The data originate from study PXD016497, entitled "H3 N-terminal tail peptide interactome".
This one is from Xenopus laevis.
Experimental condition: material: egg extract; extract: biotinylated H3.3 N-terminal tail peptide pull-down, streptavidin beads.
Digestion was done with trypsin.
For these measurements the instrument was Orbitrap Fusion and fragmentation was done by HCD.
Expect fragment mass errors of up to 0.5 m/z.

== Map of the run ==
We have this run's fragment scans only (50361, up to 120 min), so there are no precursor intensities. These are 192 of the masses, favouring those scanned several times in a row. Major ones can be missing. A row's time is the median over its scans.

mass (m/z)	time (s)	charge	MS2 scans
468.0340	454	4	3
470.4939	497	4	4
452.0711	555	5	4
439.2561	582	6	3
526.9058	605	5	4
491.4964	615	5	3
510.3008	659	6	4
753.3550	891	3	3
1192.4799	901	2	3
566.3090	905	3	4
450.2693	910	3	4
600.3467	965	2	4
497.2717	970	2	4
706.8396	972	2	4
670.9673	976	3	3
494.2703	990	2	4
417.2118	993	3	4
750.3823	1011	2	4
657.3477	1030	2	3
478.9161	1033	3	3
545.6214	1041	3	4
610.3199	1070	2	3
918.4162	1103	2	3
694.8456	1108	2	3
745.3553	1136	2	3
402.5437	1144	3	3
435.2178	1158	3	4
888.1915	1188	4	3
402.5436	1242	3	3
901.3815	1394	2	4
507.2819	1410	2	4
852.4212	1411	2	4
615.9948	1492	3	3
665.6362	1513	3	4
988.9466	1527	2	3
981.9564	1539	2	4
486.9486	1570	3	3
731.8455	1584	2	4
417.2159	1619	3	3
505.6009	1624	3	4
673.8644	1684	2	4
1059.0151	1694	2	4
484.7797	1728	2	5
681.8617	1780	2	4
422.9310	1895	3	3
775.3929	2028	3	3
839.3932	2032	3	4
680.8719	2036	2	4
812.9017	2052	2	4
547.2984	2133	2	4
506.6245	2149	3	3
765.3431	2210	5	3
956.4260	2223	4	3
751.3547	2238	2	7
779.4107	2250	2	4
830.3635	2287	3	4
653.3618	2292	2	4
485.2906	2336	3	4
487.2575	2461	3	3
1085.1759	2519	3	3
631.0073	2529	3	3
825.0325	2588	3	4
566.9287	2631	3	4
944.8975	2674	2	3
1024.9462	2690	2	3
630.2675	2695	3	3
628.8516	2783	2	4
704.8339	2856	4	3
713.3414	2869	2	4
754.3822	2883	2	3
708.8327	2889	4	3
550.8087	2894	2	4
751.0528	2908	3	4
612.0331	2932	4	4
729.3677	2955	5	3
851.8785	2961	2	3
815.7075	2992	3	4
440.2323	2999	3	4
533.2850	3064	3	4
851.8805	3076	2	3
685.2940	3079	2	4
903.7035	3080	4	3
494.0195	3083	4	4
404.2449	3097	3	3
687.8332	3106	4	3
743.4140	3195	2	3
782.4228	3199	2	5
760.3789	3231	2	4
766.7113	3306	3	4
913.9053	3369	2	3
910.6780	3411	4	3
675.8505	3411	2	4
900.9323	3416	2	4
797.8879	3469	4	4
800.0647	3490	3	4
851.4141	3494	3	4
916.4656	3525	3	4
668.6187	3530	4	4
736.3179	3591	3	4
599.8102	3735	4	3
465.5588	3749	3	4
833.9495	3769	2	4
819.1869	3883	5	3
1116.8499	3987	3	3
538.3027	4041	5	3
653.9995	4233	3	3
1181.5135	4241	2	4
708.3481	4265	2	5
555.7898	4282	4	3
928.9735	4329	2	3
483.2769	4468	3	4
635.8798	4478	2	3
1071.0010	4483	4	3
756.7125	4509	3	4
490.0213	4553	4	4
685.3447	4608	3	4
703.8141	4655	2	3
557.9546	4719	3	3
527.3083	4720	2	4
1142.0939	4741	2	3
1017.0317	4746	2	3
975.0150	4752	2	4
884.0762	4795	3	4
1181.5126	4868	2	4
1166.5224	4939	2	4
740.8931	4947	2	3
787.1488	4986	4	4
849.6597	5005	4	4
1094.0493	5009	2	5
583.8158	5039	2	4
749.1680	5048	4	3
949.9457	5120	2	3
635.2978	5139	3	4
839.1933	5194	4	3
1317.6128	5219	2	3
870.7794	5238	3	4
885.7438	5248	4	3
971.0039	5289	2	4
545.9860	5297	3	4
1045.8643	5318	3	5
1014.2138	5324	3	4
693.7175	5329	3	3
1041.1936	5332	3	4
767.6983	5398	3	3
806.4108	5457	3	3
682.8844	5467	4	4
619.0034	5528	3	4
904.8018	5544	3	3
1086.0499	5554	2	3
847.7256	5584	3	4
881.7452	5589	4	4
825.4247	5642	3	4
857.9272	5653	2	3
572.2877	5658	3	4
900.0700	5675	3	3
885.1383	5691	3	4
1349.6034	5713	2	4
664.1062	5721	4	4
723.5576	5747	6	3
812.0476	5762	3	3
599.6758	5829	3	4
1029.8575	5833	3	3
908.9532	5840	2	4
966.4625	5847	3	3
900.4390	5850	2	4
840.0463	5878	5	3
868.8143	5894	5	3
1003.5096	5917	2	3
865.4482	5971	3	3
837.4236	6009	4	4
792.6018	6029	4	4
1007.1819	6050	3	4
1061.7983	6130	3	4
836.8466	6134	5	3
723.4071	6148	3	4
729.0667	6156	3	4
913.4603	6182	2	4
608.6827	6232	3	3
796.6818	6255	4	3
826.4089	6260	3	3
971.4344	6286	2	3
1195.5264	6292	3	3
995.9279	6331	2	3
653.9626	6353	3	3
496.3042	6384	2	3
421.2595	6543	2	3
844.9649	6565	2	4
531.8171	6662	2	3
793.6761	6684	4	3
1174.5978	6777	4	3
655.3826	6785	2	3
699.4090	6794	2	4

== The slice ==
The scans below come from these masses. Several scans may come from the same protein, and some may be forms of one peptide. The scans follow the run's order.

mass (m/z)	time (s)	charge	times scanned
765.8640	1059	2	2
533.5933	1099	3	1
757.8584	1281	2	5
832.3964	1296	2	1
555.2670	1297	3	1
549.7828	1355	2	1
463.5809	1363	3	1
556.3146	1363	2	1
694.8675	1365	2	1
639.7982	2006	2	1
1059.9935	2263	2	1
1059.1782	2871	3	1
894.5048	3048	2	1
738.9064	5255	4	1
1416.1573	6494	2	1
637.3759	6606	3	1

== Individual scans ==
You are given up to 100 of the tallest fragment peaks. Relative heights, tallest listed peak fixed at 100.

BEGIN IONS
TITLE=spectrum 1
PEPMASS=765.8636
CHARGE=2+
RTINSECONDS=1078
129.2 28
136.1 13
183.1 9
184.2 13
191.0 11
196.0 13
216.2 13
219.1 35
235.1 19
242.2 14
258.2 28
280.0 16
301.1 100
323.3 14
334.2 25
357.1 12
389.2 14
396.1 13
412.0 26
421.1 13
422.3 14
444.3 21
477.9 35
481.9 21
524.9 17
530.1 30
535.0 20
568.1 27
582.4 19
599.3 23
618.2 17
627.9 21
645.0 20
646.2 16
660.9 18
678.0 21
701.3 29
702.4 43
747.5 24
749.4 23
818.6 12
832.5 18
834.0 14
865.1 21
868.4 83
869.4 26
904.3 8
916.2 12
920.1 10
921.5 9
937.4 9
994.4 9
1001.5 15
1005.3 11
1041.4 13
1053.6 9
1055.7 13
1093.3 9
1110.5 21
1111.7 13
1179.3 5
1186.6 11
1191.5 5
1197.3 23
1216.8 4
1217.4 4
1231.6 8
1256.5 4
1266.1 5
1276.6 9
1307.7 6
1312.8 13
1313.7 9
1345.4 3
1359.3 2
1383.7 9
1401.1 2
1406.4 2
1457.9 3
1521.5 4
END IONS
Peak labels: 191.0 (a2); 219.1 (b2); 301.1 (y3); 334.2 (b3); 421.1 (b4); 477.9 (b5); 530.1 (y5); 535.0 (b6); 599.3 (y12++); 645.0 (b7-H2O); 868.4 (y8); 869.4 (y8 iso1); 1001.5 (b10); 1053.6 (y10); 1110.5 (y11); 1111.7 (y11 iso1); 1197.3 (y12); 1312.8 (y13); 1313.7 (y13 iso1); 1383.7 (y14)
Proposed peptide: M(+15.99)ADSGGQPQITQPGK 0.99
Source protein: Protein NDRG2 (ndrg2, Q7ZY73)

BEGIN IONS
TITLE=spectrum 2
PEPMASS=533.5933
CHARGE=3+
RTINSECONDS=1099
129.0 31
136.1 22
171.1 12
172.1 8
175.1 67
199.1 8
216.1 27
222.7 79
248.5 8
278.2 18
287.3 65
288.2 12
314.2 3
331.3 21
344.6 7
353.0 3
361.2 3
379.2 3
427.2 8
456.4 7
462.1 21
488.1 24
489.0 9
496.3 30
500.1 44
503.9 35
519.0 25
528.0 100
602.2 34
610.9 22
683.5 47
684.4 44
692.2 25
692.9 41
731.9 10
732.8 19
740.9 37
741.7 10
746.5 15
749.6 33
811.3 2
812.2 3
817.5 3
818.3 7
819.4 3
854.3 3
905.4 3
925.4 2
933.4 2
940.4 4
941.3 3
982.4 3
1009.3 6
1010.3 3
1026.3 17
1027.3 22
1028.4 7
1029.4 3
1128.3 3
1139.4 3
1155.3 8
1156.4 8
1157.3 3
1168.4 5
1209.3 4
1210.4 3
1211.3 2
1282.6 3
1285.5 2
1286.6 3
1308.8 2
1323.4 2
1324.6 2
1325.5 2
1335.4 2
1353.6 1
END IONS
Peak labels: 136.1 (Imm-Y); 175.1 (y1); 199.1 (b2-NH3); 216.1 (b2); 222.7 (y3++); 287.3 (y4++); 314.2 (y2-NH3); 331.3 (y2); 361.2 (b3-H2O); 379.2 (b3); 427.2 (y3-NH3); 462.1 (y10+++); 496.3 (y7++); 500.1 (y11+++); 528.0 (precursor-H2O+++); 610.9 (y9++); 692.2 (y10++); 749.6 (y11++); 817.5 (y6-H2O); 1026.3 (b8); 1155.3 (b9)
Proposed peptide: TNYNDRFDEIRR 0.99
Source protein: 60S ribosomal protein L7a (XELAEV_18041589mg, A0A974C2F2)

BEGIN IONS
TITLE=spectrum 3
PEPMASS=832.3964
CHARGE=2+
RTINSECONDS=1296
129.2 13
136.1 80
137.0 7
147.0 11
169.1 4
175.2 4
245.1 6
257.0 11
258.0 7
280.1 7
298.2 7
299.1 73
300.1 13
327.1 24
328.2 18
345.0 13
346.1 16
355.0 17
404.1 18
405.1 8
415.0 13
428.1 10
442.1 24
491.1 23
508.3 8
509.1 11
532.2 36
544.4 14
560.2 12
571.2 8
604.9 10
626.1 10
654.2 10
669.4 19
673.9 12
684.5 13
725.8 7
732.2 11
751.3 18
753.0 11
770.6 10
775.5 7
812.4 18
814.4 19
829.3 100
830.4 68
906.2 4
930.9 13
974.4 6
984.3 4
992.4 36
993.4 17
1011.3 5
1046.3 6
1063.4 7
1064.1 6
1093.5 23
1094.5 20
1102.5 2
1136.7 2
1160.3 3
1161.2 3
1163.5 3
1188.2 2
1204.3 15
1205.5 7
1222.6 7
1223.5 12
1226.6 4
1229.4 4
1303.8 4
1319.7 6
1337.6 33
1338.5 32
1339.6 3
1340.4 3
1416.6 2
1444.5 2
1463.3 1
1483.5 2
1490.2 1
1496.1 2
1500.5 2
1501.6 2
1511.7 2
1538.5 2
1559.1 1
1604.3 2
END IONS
Peak labels: 147.0 (y1); 257.0 (y2-H2O); 299.1 (a2); 327.1 (b2); 404.1 (y3); 415.0 (y7++); 442.1 (b3); 532.2 (y4); 571.2 (b4); 654.2 (b5-H2O); 669.4 (y11++); 732.2 (y6); 751.3 (y12++); 812.4 (y7-NH3); 829.3 (y7); 830.4 (y7 iso1); 974.4 (y8-H2O); 992.4 (y8); 993.4 (y8 iso1); 1093.5 (y9); 1094.5 (y9 iso1); 1222.6 (y10); 1319.7 (y11-H2O); 1337.6 (y11); 1338.5 (y11 iso1)
Proposed peptide: YYDETYPTVKEQK 0.99
Source protein: Coatomer subunit zeta (Copz1, Q801P3)

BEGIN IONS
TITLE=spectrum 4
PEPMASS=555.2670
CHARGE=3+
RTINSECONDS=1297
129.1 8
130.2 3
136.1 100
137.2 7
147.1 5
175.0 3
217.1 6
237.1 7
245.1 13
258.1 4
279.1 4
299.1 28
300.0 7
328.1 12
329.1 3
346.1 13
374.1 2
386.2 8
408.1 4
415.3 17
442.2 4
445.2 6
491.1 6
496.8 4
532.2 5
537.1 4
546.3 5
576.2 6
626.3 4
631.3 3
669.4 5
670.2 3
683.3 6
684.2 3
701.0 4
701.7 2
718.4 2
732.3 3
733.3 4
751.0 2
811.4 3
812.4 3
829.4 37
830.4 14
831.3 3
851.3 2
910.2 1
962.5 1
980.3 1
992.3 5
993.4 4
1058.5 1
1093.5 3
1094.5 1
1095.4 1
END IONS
Same neutral mass as scan 3, at another charge and at about the same time. The peaks in common include scan 3's y1, y4, y6, y7, y7++, y8, y9 and y11++.
Peak labels: 136.1 (Imm-Y); 147.1 (y1); 245.1 (y6+++); 299.1 (a2); 386.2 (y3-H2O); 415.3 (y7++); 442.2 (b3); 496.8 (y8++); 532.2 (y4); 631.3 (y5); 669.4 (y11++); 732.3 (y6); 829.4 (y7); 830.4 (y7 iso1); 992.3 (y8); 993.4 (y8 iso1); 1093.5 (y9); 1094.5 (y9 iso1)
Proposed peptide: YYDETYPTVKEQK 0.99
Source protein: Coatomer subunit zeta (Copz1, Q801P3)

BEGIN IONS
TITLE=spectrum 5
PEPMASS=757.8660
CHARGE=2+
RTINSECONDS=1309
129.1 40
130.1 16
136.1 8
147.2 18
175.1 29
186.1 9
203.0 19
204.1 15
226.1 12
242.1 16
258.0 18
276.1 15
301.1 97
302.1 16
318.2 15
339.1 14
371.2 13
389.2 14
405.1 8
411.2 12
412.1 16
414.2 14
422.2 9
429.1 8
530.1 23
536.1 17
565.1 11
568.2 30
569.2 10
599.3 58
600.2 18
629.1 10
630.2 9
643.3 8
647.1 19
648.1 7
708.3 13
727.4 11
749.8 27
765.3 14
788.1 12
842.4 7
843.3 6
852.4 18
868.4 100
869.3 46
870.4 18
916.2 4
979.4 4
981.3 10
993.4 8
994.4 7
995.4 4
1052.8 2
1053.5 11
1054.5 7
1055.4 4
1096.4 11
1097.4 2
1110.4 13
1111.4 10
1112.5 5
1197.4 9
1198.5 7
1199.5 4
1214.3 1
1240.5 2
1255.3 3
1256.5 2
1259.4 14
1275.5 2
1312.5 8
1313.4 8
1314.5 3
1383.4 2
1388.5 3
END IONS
Compared with scan 1, the neutral mass is about 16.00 Da lighter. The peaks in common include scan 1's y3, y5, y8, y10, y11, y12++ and y13. Moved by the same mass: scan 1's b2 to 203.0, b3 to 318.2, b4 to 405.1.
Peak labels: 129.1 (y1-H2O); 147.2 (y1); 175.1 (a2); 186.1 (y2-H2O); 203.0 (b2); 301.1 (y3); 318.2 (b3); 405.1 (b4); 411.2 (y4-H2O); 412.1 (y4-NH3); 429.1 (y4); 530.1 (y5); 599.3 (y12++); 629.1 (b7-H2O); 643.3 (y6); 647.1 (b7); 648.1 (b7 iso1); 868.4 (y8); 869.3 (y8 iso1); 979.4 (y9-NH3); 1053.5 (y10); 1054.5 (y10 iso1); 1110.4 (y11); 1111.4 (y11 iso1); 1197.4 (y12 or b12-NH3); 1312.5 (y13); 1313.4 (y13 iso1)
Proposed peptide: MADSGGQPQITQPGK 0.99
Source protein: Protein NDRG2 (ndrg2, Q7ZY73)

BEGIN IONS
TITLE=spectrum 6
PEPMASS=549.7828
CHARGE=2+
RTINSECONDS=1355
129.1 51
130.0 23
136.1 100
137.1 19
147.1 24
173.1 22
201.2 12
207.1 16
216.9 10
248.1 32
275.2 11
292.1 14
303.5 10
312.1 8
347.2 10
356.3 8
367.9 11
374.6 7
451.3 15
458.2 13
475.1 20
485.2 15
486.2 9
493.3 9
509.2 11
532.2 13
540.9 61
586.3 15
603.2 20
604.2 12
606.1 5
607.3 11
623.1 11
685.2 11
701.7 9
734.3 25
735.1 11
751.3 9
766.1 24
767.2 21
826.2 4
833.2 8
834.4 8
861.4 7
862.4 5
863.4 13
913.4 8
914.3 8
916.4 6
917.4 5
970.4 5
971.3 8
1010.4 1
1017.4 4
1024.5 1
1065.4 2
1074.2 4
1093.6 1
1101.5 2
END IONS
Peak labels: 129.1 (y1-H2O); 136.1 (Imm-Y); 147.1 (y1); 248.1 (y2); 347.2 (y3); 374.6 (y6-H2O++); 458.2 (y4-NH3); 475.1 (y4); 540.9 (precursor-H2O++); 586.3 (y5-NH3); 603.2 (y5); 606.1 (b5-H2O); 607.3 (b5-NH3); 734.3 (b6-H2O); 735.1 (b6-H2O iso1); 766.1 (y6); 833.2 (b7-H2O); 834.4 (b7-NH3); 913.4 (y7); 970.4 (y8)
Proposed peptide: QGFYQQVTK 0.99
Source protein: Protein transport protein sec16 (sec16a.L, A0A8J0TIW6)

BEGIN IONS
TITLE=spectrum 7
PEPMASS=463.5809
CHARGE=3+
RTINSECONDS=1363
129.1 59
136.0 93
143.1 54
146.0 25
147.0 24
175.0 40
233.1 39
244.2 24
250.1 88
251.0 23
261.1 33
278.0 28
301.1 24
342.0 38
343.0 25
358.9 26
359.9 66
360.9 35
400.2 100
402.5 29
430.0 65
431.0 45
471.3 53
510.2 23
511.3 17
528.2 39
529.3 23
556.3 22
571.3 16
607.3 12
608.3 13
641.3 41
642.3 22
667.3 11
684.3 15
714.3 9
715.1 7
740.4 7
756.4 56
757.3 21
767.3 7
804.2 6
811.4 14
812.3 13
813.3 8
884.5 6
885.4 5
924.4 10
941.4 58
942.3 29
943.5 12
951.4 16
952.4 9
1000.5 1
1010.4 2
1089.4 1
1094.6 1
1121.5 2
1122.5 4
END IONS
Peak labels: 136.0 (Imm-Y); 175.0 (y1); 250.1 (a2); 278.0 (b2); 400.2 (y3); 471.3 (y8++); 510.2 (y4-H2O); 528.2 (y4); 556.3 (y10++); 608.3 (b11++); 641.3 (y5); 642.3 (y5 iso1); 756.4 (y6); 757.3 (y6 iso1); 884.5 (y7); 924.4 (y8-NH3); 941.4 (y8); 942.3 (y8 iso1)
Proposed peptide: NYGIGQDIQPKR 0.99
Source protein: 60S ribosomal protein L7a (XELAEV_18041589mg, A0A974C2F2)

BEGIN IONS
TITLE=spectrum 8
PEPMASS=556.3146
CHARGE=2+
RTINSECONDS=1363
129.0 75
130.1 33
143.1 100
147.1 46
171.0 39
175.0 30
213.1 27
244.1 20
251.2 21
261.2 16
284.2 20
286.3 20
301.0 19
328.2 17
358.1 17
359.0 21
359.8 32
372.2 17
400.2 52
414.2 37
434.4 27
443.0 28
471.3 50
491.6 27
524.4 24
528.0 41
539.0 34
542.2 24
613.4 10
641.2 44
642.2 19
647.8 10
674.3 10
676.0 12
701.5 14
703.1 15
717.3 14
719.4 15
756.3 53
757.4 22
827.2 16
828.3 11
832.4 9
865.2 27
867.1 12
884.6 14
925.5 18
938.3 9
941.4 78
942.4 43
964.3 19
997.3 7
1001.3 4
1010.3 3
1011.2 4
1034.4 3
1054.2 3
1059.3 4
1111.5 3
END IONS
Against scan 7, the neutral mass is about 277.11 Da lighter. Shared peaks include that scan's y1, y3, y5, y6, y7 and y8.
Peak labels: 143.1 (a2); 171.0 (b2); 175.0 (y1); 328.2 (a4); 400.2 (y3); 443.0 (y7++ or a5); 471.3 (b5 or y8++); 528.0 (y9++ or y4); 641.2 (y5); 642.2 (y5 iso1); 756.3 (y6); 757.4 (y6 iso1); 884.6 (y7); 941.4 (y8); 942.4 (y8 iso1)
Proposed peptide: GIGQDIQPKR 0.99
Source protein: 60S ribosomal protein L7a (XELAEV_18041589mg, A0A974C2F2)

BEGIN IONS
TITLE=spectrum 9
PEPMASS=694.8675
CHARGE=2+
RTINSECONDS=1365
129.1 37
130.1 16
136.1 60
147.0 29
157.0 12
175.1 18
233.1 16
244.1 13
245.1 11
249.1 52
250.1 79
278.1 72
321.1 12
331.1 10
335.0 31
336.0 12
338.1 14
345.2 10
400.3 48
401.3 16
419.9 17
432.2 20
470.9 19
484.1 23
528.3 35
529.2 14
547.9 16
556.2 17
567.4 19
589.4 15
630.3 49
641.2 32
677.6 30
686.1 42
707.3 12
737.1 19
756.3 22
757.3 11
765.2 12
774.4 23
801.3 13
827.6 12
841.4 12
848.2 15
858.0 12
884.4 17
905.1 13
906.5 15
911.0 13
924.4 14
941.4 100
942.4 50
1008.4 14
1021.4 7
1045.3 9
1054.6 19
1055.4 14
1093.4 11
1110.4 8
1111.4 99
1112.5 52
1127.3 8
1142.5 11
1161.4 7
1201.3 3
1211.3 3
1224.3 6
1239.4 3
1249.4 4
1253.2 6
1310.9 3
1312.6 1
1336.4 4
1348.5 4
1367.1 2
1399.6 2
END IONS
Same neutral mass as scan 7, at another charge and at about the same time. Shared peaks include that scan's y1, y3, y4, y5, y6, y7, y8 and y10++.
Peak labels: 136.1 (Imm-Y); 157.0 (y1-H2O); 175.1 (y1); 250.1 (a2); 278.1 (b2); 335.0 (b3); 400.3 (y3); 401.3 (y3 iso1); 528.3 (y4); 529.2 (y4 iso1); 556.2 (y10++); 641.2 (y5); 686.1 (precursor-H2O++); 756.3 (y6); 757.3 (y6 iso1); 884.4 (y7); 924.4 (y8-NH3); 941.4 (y8); 942.4 (y8 iso1); 1054.6 (y9); 1055.4 (y9 iso1); 1111.4 (y10); 1112.5 (y10 iso1)
Proposed peptide: NYGIGQDIQPKR 0.99
Source protein: 60S ribosomal protein L7a (XELAEV_18041589mg, A0A974C2F2)

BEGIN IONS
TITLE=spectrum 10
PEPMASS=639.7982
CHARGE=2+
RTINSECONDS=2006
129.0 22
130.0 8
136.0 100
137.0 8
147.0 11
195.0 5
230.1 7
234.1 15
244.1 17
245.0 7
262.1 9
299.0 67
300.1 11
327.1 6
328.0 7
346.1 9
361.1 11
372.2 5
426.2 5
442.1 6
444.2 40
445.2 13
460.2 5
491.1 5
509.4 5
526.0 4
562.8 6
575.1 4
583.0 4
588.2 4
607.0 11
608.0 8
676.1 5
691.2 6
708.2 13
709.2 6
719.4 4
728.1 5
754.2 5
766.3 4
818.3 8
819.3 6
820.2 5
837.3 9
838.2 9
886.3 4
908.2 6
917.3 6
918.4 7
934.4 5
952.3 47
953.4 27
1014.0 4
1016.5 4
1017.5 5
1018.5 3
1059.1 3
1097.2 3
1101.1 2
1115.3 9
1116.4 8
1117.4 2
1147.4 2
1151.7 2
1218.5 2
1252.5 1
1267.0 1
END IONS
Compared with scan 3, the neutral mass is about 385.20 Da lighter. The peaks in common include scan 3's b2, b3 and y1. Shifted by that mass: that scan's y7 to 444.2 (y4 here), y8 to 607.0 (y5 here), y9 to 708.2 (y6 here), y10 to 837.3 (y7 here), y11 to 952.3 (y8 here).
Peak labels: 129.0 (y1-H2O); 147.0 (y1); 299.0 (a2); 327.1 (b2); 426.2 (y4-H2O); 442.1 (b3); 444.2 (y4); 445.2 (y4 iso1); 607.0 (y5); 691.2 (y6-NH3); 708.2 (y6); 709.2 (y6 iso1); 837.3 (y7); 934.4 (y8-H2O); 952.3 (y8); 953.4 (y8 iso1); 1115.3 (y9)
Proposed peptide: YYDETYPTVK 0.99
Source protein: Coatomer subunit zeta (Copz1, Q801P3)

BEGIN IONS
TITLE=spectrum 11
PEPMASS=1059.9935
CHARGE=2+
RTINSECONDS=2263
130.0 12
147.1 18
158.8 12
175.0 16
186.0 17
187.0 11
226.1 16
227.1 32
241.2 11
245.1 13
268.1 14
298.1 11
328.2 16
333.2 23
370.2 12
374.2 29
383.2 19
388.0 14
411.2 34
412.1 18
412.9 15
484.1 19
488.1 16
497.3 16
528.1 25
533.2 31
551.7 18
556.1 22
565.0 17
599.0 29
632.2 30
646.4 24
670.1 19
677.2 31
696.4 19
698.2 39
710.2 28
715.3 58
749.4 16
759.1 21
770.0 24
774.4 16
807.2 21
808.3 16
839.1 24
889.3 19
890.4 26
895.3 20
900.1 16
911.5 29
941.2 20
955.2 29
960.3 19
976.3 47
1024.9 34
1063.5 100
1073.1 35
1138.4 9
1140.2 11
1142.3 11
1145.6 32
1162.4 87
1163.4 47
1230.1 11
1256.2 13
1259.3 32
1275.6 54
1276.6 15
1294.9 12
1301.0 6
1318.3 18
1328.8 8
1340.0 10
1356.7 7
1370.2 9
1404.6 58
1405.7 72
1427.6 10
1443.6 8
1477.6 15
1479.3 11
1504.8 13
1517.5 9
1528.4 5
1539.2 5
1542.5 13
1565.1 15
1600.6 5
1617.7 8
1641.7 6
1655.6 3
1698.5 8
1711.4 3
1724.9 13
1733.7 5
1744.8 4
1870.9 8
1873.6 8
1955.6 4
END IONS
Peak labels: 130.0 (y1-NH3); 147.1 (y1); 226.1 (b3-H2O); 333.2 (y3); 484.1 (b5-H2O); 646.4 (y6); 698.2 (b7-NH3); 715.3 (b7); 774.4 (y7); 889.3 (y8); 976.3 (y9); 1063.5 (y10); 1162.4 (y11); 1163.4 (y11 iso1); 1275.6 (y12); 1276.6 (y12 iso1); 1404.6 (y13); 1600.6 (y15-NH3); 1617.7 (y15); 1873.6 (b18); 1955.6 (b19-NH3)
Proposed peptide: GGEEENVEIVSSDQQNASVK 0.99
Source protein: Protein transport protein sec16 (sec16a.L, A0A8J0TIW6)

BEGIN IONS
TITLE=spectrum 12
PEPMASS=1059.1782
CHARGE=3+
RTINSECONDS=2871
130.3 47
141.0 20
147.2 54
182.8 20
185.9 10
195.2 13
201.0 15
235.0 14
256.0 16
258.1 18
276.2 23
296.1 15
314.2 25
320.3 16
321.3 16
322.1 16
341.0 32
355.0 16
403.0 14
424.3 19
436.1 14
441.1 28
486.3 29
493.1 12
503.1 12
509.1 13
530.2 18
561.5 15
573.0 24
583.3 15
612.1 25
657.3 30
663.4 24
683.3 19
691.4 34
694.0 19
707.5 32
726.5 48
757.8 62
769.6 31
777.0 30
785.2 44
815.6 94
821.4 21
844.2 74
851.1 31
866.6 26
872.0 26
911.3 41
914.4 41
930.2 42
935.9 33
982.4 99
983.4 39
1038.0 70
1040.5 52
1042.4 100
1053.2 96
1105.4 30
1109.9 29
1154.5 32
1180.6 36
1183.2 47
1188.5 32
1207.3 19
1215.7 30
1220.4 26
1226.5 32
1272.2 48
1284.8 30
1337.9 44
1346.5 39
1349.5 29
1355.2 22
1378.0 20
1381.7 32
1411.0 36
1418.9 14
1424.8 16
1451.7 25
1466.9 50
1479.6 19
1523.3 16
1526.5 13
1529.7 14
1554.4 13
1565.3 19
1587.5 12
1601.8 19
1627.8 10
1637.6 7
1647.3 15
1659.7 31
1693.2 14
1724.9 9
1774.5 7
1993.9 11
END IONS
Peak labels: 147.2 (y1); 195.2 (y3++); 258.1 (b2 or y2-H2O); 276.2 (y2); 355.0 (b3); 486.3 (y4); 726.5 (y13++); 815.6 (y7); 911.3 (b19++); 982.4 (b10); 983.4 (b10 iso1); 1040.5 (y9); 1053.2 (precursor-H2O+++); 1226.5 (y11); 1346.5 (y27++); 1411.0 (y28++); 1451.7 (y13); 1724.9 (b18)
Proposed peptide: RTPEGSASPVPSEGGSNNPQDAPQELSPIEK 0.99
Source protein: Mitochondrial import receptor subunit TOM70 (tomm70.S, Q6PAZ0)

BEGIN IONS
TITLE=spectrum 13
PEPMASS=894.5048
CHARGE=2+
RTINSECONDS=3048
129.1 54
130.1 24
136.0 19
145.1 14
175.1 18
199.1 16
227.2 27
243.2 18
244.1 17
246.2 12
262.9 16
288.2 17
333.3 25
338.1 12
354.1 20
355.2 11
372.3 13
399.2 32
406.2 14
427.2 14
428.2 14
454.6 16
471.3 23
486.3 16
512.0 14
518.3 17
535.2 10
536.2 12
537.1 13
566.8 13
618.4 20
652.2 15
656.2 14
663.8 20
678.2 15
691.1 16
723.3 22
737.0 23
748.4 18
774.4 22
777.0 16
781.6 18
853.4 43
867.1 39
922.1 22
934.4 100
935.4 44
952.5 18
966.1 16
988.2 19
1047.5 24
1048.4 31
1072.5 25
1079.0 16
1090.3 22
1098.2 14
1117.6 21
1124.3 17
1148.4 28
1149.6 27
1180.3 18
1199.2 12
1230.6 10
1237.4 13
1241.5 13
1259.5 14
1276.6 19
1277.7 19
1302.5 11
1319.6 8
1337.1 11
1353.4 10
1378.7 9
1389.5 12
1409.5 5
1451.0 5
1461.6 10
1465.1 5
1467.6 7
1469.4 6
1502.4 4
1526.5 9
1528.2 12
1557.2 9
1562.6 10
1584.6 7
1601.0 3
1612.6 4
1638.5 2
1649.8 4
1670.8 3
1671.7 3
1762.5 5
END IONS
Peak labels: 129.1 (y1-H2O); 136.0 (Imm-Y); 199.1 (a2); 227.2 (b2); 399.2 (b4); 723.3 (y6); 781.6 (y14++); 934.4 (y8); 935.4 (y8 iso1); 1047.5 (y9); 1148.4 (y10); 1276.6 (y11); 1467.6 (b14-H2O)
Proposed peptide: ILATLQTIPNDAAYRK 0.99
Source protein: NADH dehydrogenase [ubiquinone] 1 alpha subcomplex subunit 5 (XELAEV_18021044mg, A0A974HRK7)

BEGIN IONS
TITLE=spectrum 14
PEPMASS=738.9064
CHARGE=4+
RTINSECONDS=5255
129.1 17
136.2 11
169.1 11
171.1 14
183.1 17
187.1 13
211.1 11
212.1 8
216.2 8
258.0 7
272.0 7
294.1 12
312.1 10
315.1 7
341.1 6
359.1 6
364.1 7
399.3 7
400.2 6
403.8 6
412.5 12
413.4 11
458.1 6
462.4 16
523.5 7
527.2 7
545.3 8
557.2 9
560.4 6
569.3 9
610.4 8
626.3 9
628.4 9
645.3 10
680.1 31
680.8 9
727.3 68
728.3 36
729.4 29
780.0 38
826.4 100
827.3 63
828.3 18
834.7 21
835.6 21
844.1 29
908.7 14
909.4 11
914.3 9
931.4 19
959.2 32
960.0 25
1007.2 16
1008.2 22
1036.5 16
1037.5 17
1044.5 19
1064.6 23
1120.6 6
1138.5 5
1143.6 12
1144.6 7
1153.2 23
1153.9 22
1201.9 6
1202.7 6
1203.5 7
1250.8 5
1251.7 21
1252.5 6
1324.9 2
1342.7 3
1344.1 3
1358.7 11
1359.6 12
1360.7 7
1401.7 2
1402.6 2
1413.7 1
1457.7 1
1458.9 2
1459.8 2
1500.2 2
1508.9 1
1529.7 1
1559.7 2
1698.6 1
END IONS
Peak labels: 129.1 (y1-H2O); 171.1 (b2); 364.1 (b7++); 462.4 (b9++); 569.3 (b11++); 645.3 (y5); 680.1 (y12++); 727.3 (b7); 728.3 (b7 iso1); 780.0 (y14++); 826.4 (b8); 827.3 (b8 iso1); 844.1 (y15++); 908.7 (y16++); 914.3 (y8-NH3); 931.4 (y8); 959.2 (y17++); 1036.5 (b10); 1044.5 (y9); 1064.6 (y19++); 1120.6 (b11-NH3); 1143.6 (y10); 1144.6 (y10 iso1); 1358.7 (y12); 1457.7 (y13)
Proposed peptide: VALRGDDVPLTEQTVSQVLQSAKEQIK 0.99
Source protein: Coatomer subunit zeta (Copz1, Q801P3)

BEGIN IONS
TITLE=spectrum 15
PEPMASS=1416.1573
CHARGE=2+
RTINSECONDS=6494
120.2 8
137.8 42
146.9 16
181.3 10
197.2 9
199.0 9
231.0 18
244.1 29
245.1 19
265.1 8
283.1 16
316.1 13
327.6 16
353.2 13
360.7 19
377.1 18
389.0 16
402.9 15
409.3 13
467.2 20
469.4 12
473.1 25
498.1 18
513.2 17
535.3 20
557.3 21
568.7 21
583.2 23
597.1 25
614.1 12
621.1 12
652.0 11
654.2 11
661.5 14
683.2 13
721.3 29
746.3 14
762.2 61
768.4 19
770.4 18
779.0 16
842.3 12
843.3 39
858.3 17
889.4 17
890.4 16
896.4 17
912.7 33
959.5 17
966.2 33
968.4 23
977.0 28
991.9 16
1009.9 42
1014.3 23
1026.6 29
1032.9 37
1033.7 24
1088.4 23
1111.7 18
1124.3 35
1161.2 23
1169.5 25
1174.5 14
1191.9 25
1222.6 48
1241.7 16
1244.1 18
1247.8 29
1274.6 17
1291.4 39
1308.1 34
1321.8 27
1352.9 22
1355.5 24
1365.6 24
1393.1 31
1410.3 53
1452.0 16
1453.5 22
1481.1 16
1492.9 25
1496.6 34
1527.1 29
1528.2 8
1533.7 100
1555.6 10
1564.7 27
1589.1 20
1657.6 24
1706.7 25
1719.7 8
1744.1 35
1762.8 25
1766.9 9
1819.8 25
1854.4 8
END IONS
Peak labels: no ion series assigned
Proposed peptide: not identified

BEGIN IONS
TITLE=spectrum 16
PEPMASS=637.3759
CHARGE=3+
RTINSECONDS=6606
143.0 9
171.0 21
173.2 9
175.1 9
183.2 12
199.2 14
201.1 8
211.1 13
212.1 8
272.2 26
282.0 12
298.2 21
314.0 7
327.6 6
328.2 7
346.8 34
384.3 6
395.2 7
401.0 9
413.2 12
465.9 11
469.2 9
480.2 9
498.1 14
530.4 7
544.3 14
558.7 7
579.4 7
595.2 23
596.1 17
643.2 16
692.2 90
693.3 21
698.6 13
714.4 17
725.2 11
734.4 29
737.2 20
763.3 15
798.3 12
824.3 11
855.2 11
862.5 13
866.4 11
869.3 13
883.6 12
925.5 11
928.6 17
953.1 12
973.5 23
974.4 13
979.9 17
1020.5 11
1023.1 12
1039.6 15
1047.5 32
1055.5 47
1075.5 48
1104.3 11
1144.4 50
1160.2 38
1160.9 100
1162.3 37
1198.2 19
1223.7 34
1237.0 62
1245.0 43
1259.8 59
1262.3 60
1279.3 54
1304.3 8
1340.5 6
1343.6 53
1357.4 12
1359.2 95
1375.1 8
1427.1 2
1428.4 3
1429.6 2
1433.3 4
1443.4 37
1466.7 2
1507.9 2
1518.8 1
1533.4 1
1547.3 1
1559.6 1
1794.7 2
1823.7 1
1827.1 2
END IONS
Peak labels: 143.0 (a2); 171.0 (b2); 175.1 (y1); 201.1 (y3++); 272.2 (y2); 298.2 (y5++); 346.8 (y6++); 395.2 (b4-NH3); 469.2 (b9++); 480.2 (y4-H2O); 498.1 (y4); 544.3 (y10++); 579.4 (b6-NH3); 595.2 (y5); 692.2 (y6); 693.3 (y6 iso1); 714.4 (y13++); 725.2 (b7); 763.3 (y7); 973.5 (y9); 974.4 (y9 iso1)
Proposed peptide: AVLQALEVLPLAPPPEPR 0.99
Source protein: ATPase family AAA domain-containing protein 2 (atad2.L, A0A8J1KZ22)

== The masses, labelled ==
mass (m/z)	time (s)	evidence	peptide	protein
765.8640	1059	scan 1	M(+15.99)ADSGGQPQITQPGK	ndrg2
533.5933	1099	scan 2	TNYNDRFDEIRR	60S ribosomal protein L7a (A0A974C2F2)
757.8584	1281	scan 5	MADSGGQPQITQPGK	ndrg2
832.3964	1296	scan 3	YYDETYPTVKEQK	Copz1
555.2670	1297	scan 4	YYDETYPTVKEQK	Copz1
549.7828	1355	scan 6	QGFYQQVTK	sec16a.L
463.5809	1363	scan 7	NYGIGQDIQPKR	60S ribosomal protein L7a (A0A974C2F2)
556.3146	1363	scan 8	GIGQDIQPKR	60S ribosomal protein L7a (A0A974C2F2)
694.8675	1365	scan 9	NYGIGQDIQPKR	60S ribosomal protein L7a (A0A974C2F2)
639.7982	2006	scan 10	YYDETYPTVK	Copz1
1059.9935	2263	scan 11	GGEEENVEIVSSDQQNASVK	sec16a.L
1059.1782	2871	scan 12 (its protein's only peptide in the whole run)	RTPEGSASPVPSEGGSNNPQDAPQELSPIEK	tomm70.S (rests on one peptide)
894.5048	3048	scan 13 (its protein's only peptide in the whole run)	ILATLQTIPNDAAYRK	NADH dehydrogenase [ubiquinone] 1 alpha subcomplex subunit 5 (A0A974HRK7) (rests on one peptide)
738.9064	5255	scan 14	VALRGDDVPLTEQTVSQVLQSAKEQIK	Copz1
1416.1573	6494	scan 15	unknown	-
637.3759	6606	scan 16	AVLQALEVLPLAPPPEPR	atad2.L

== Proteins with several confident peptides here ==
- Scans 2, 7, 8 and 9: 3 peptides of 60S ribosomal protein L7a (XELAEV_18041589mg, A0A974C2F2). These scans cover residues 65-76 and 251-262 of its 293 residues.
- Scans 3, 4, 10 and 14: 3 peptides of Coatomer subunit zeta (Copz1, Q801P3). These scans cover residues 40-52 and 156-182 of its 187 residues.
- Scans 6 and 11: 2 peptides of Protein transport protein sec16 (sec16a.L, A0A8J0TIW6). These scans cover residues 330-349 and 994-1002 of its 2345 residues.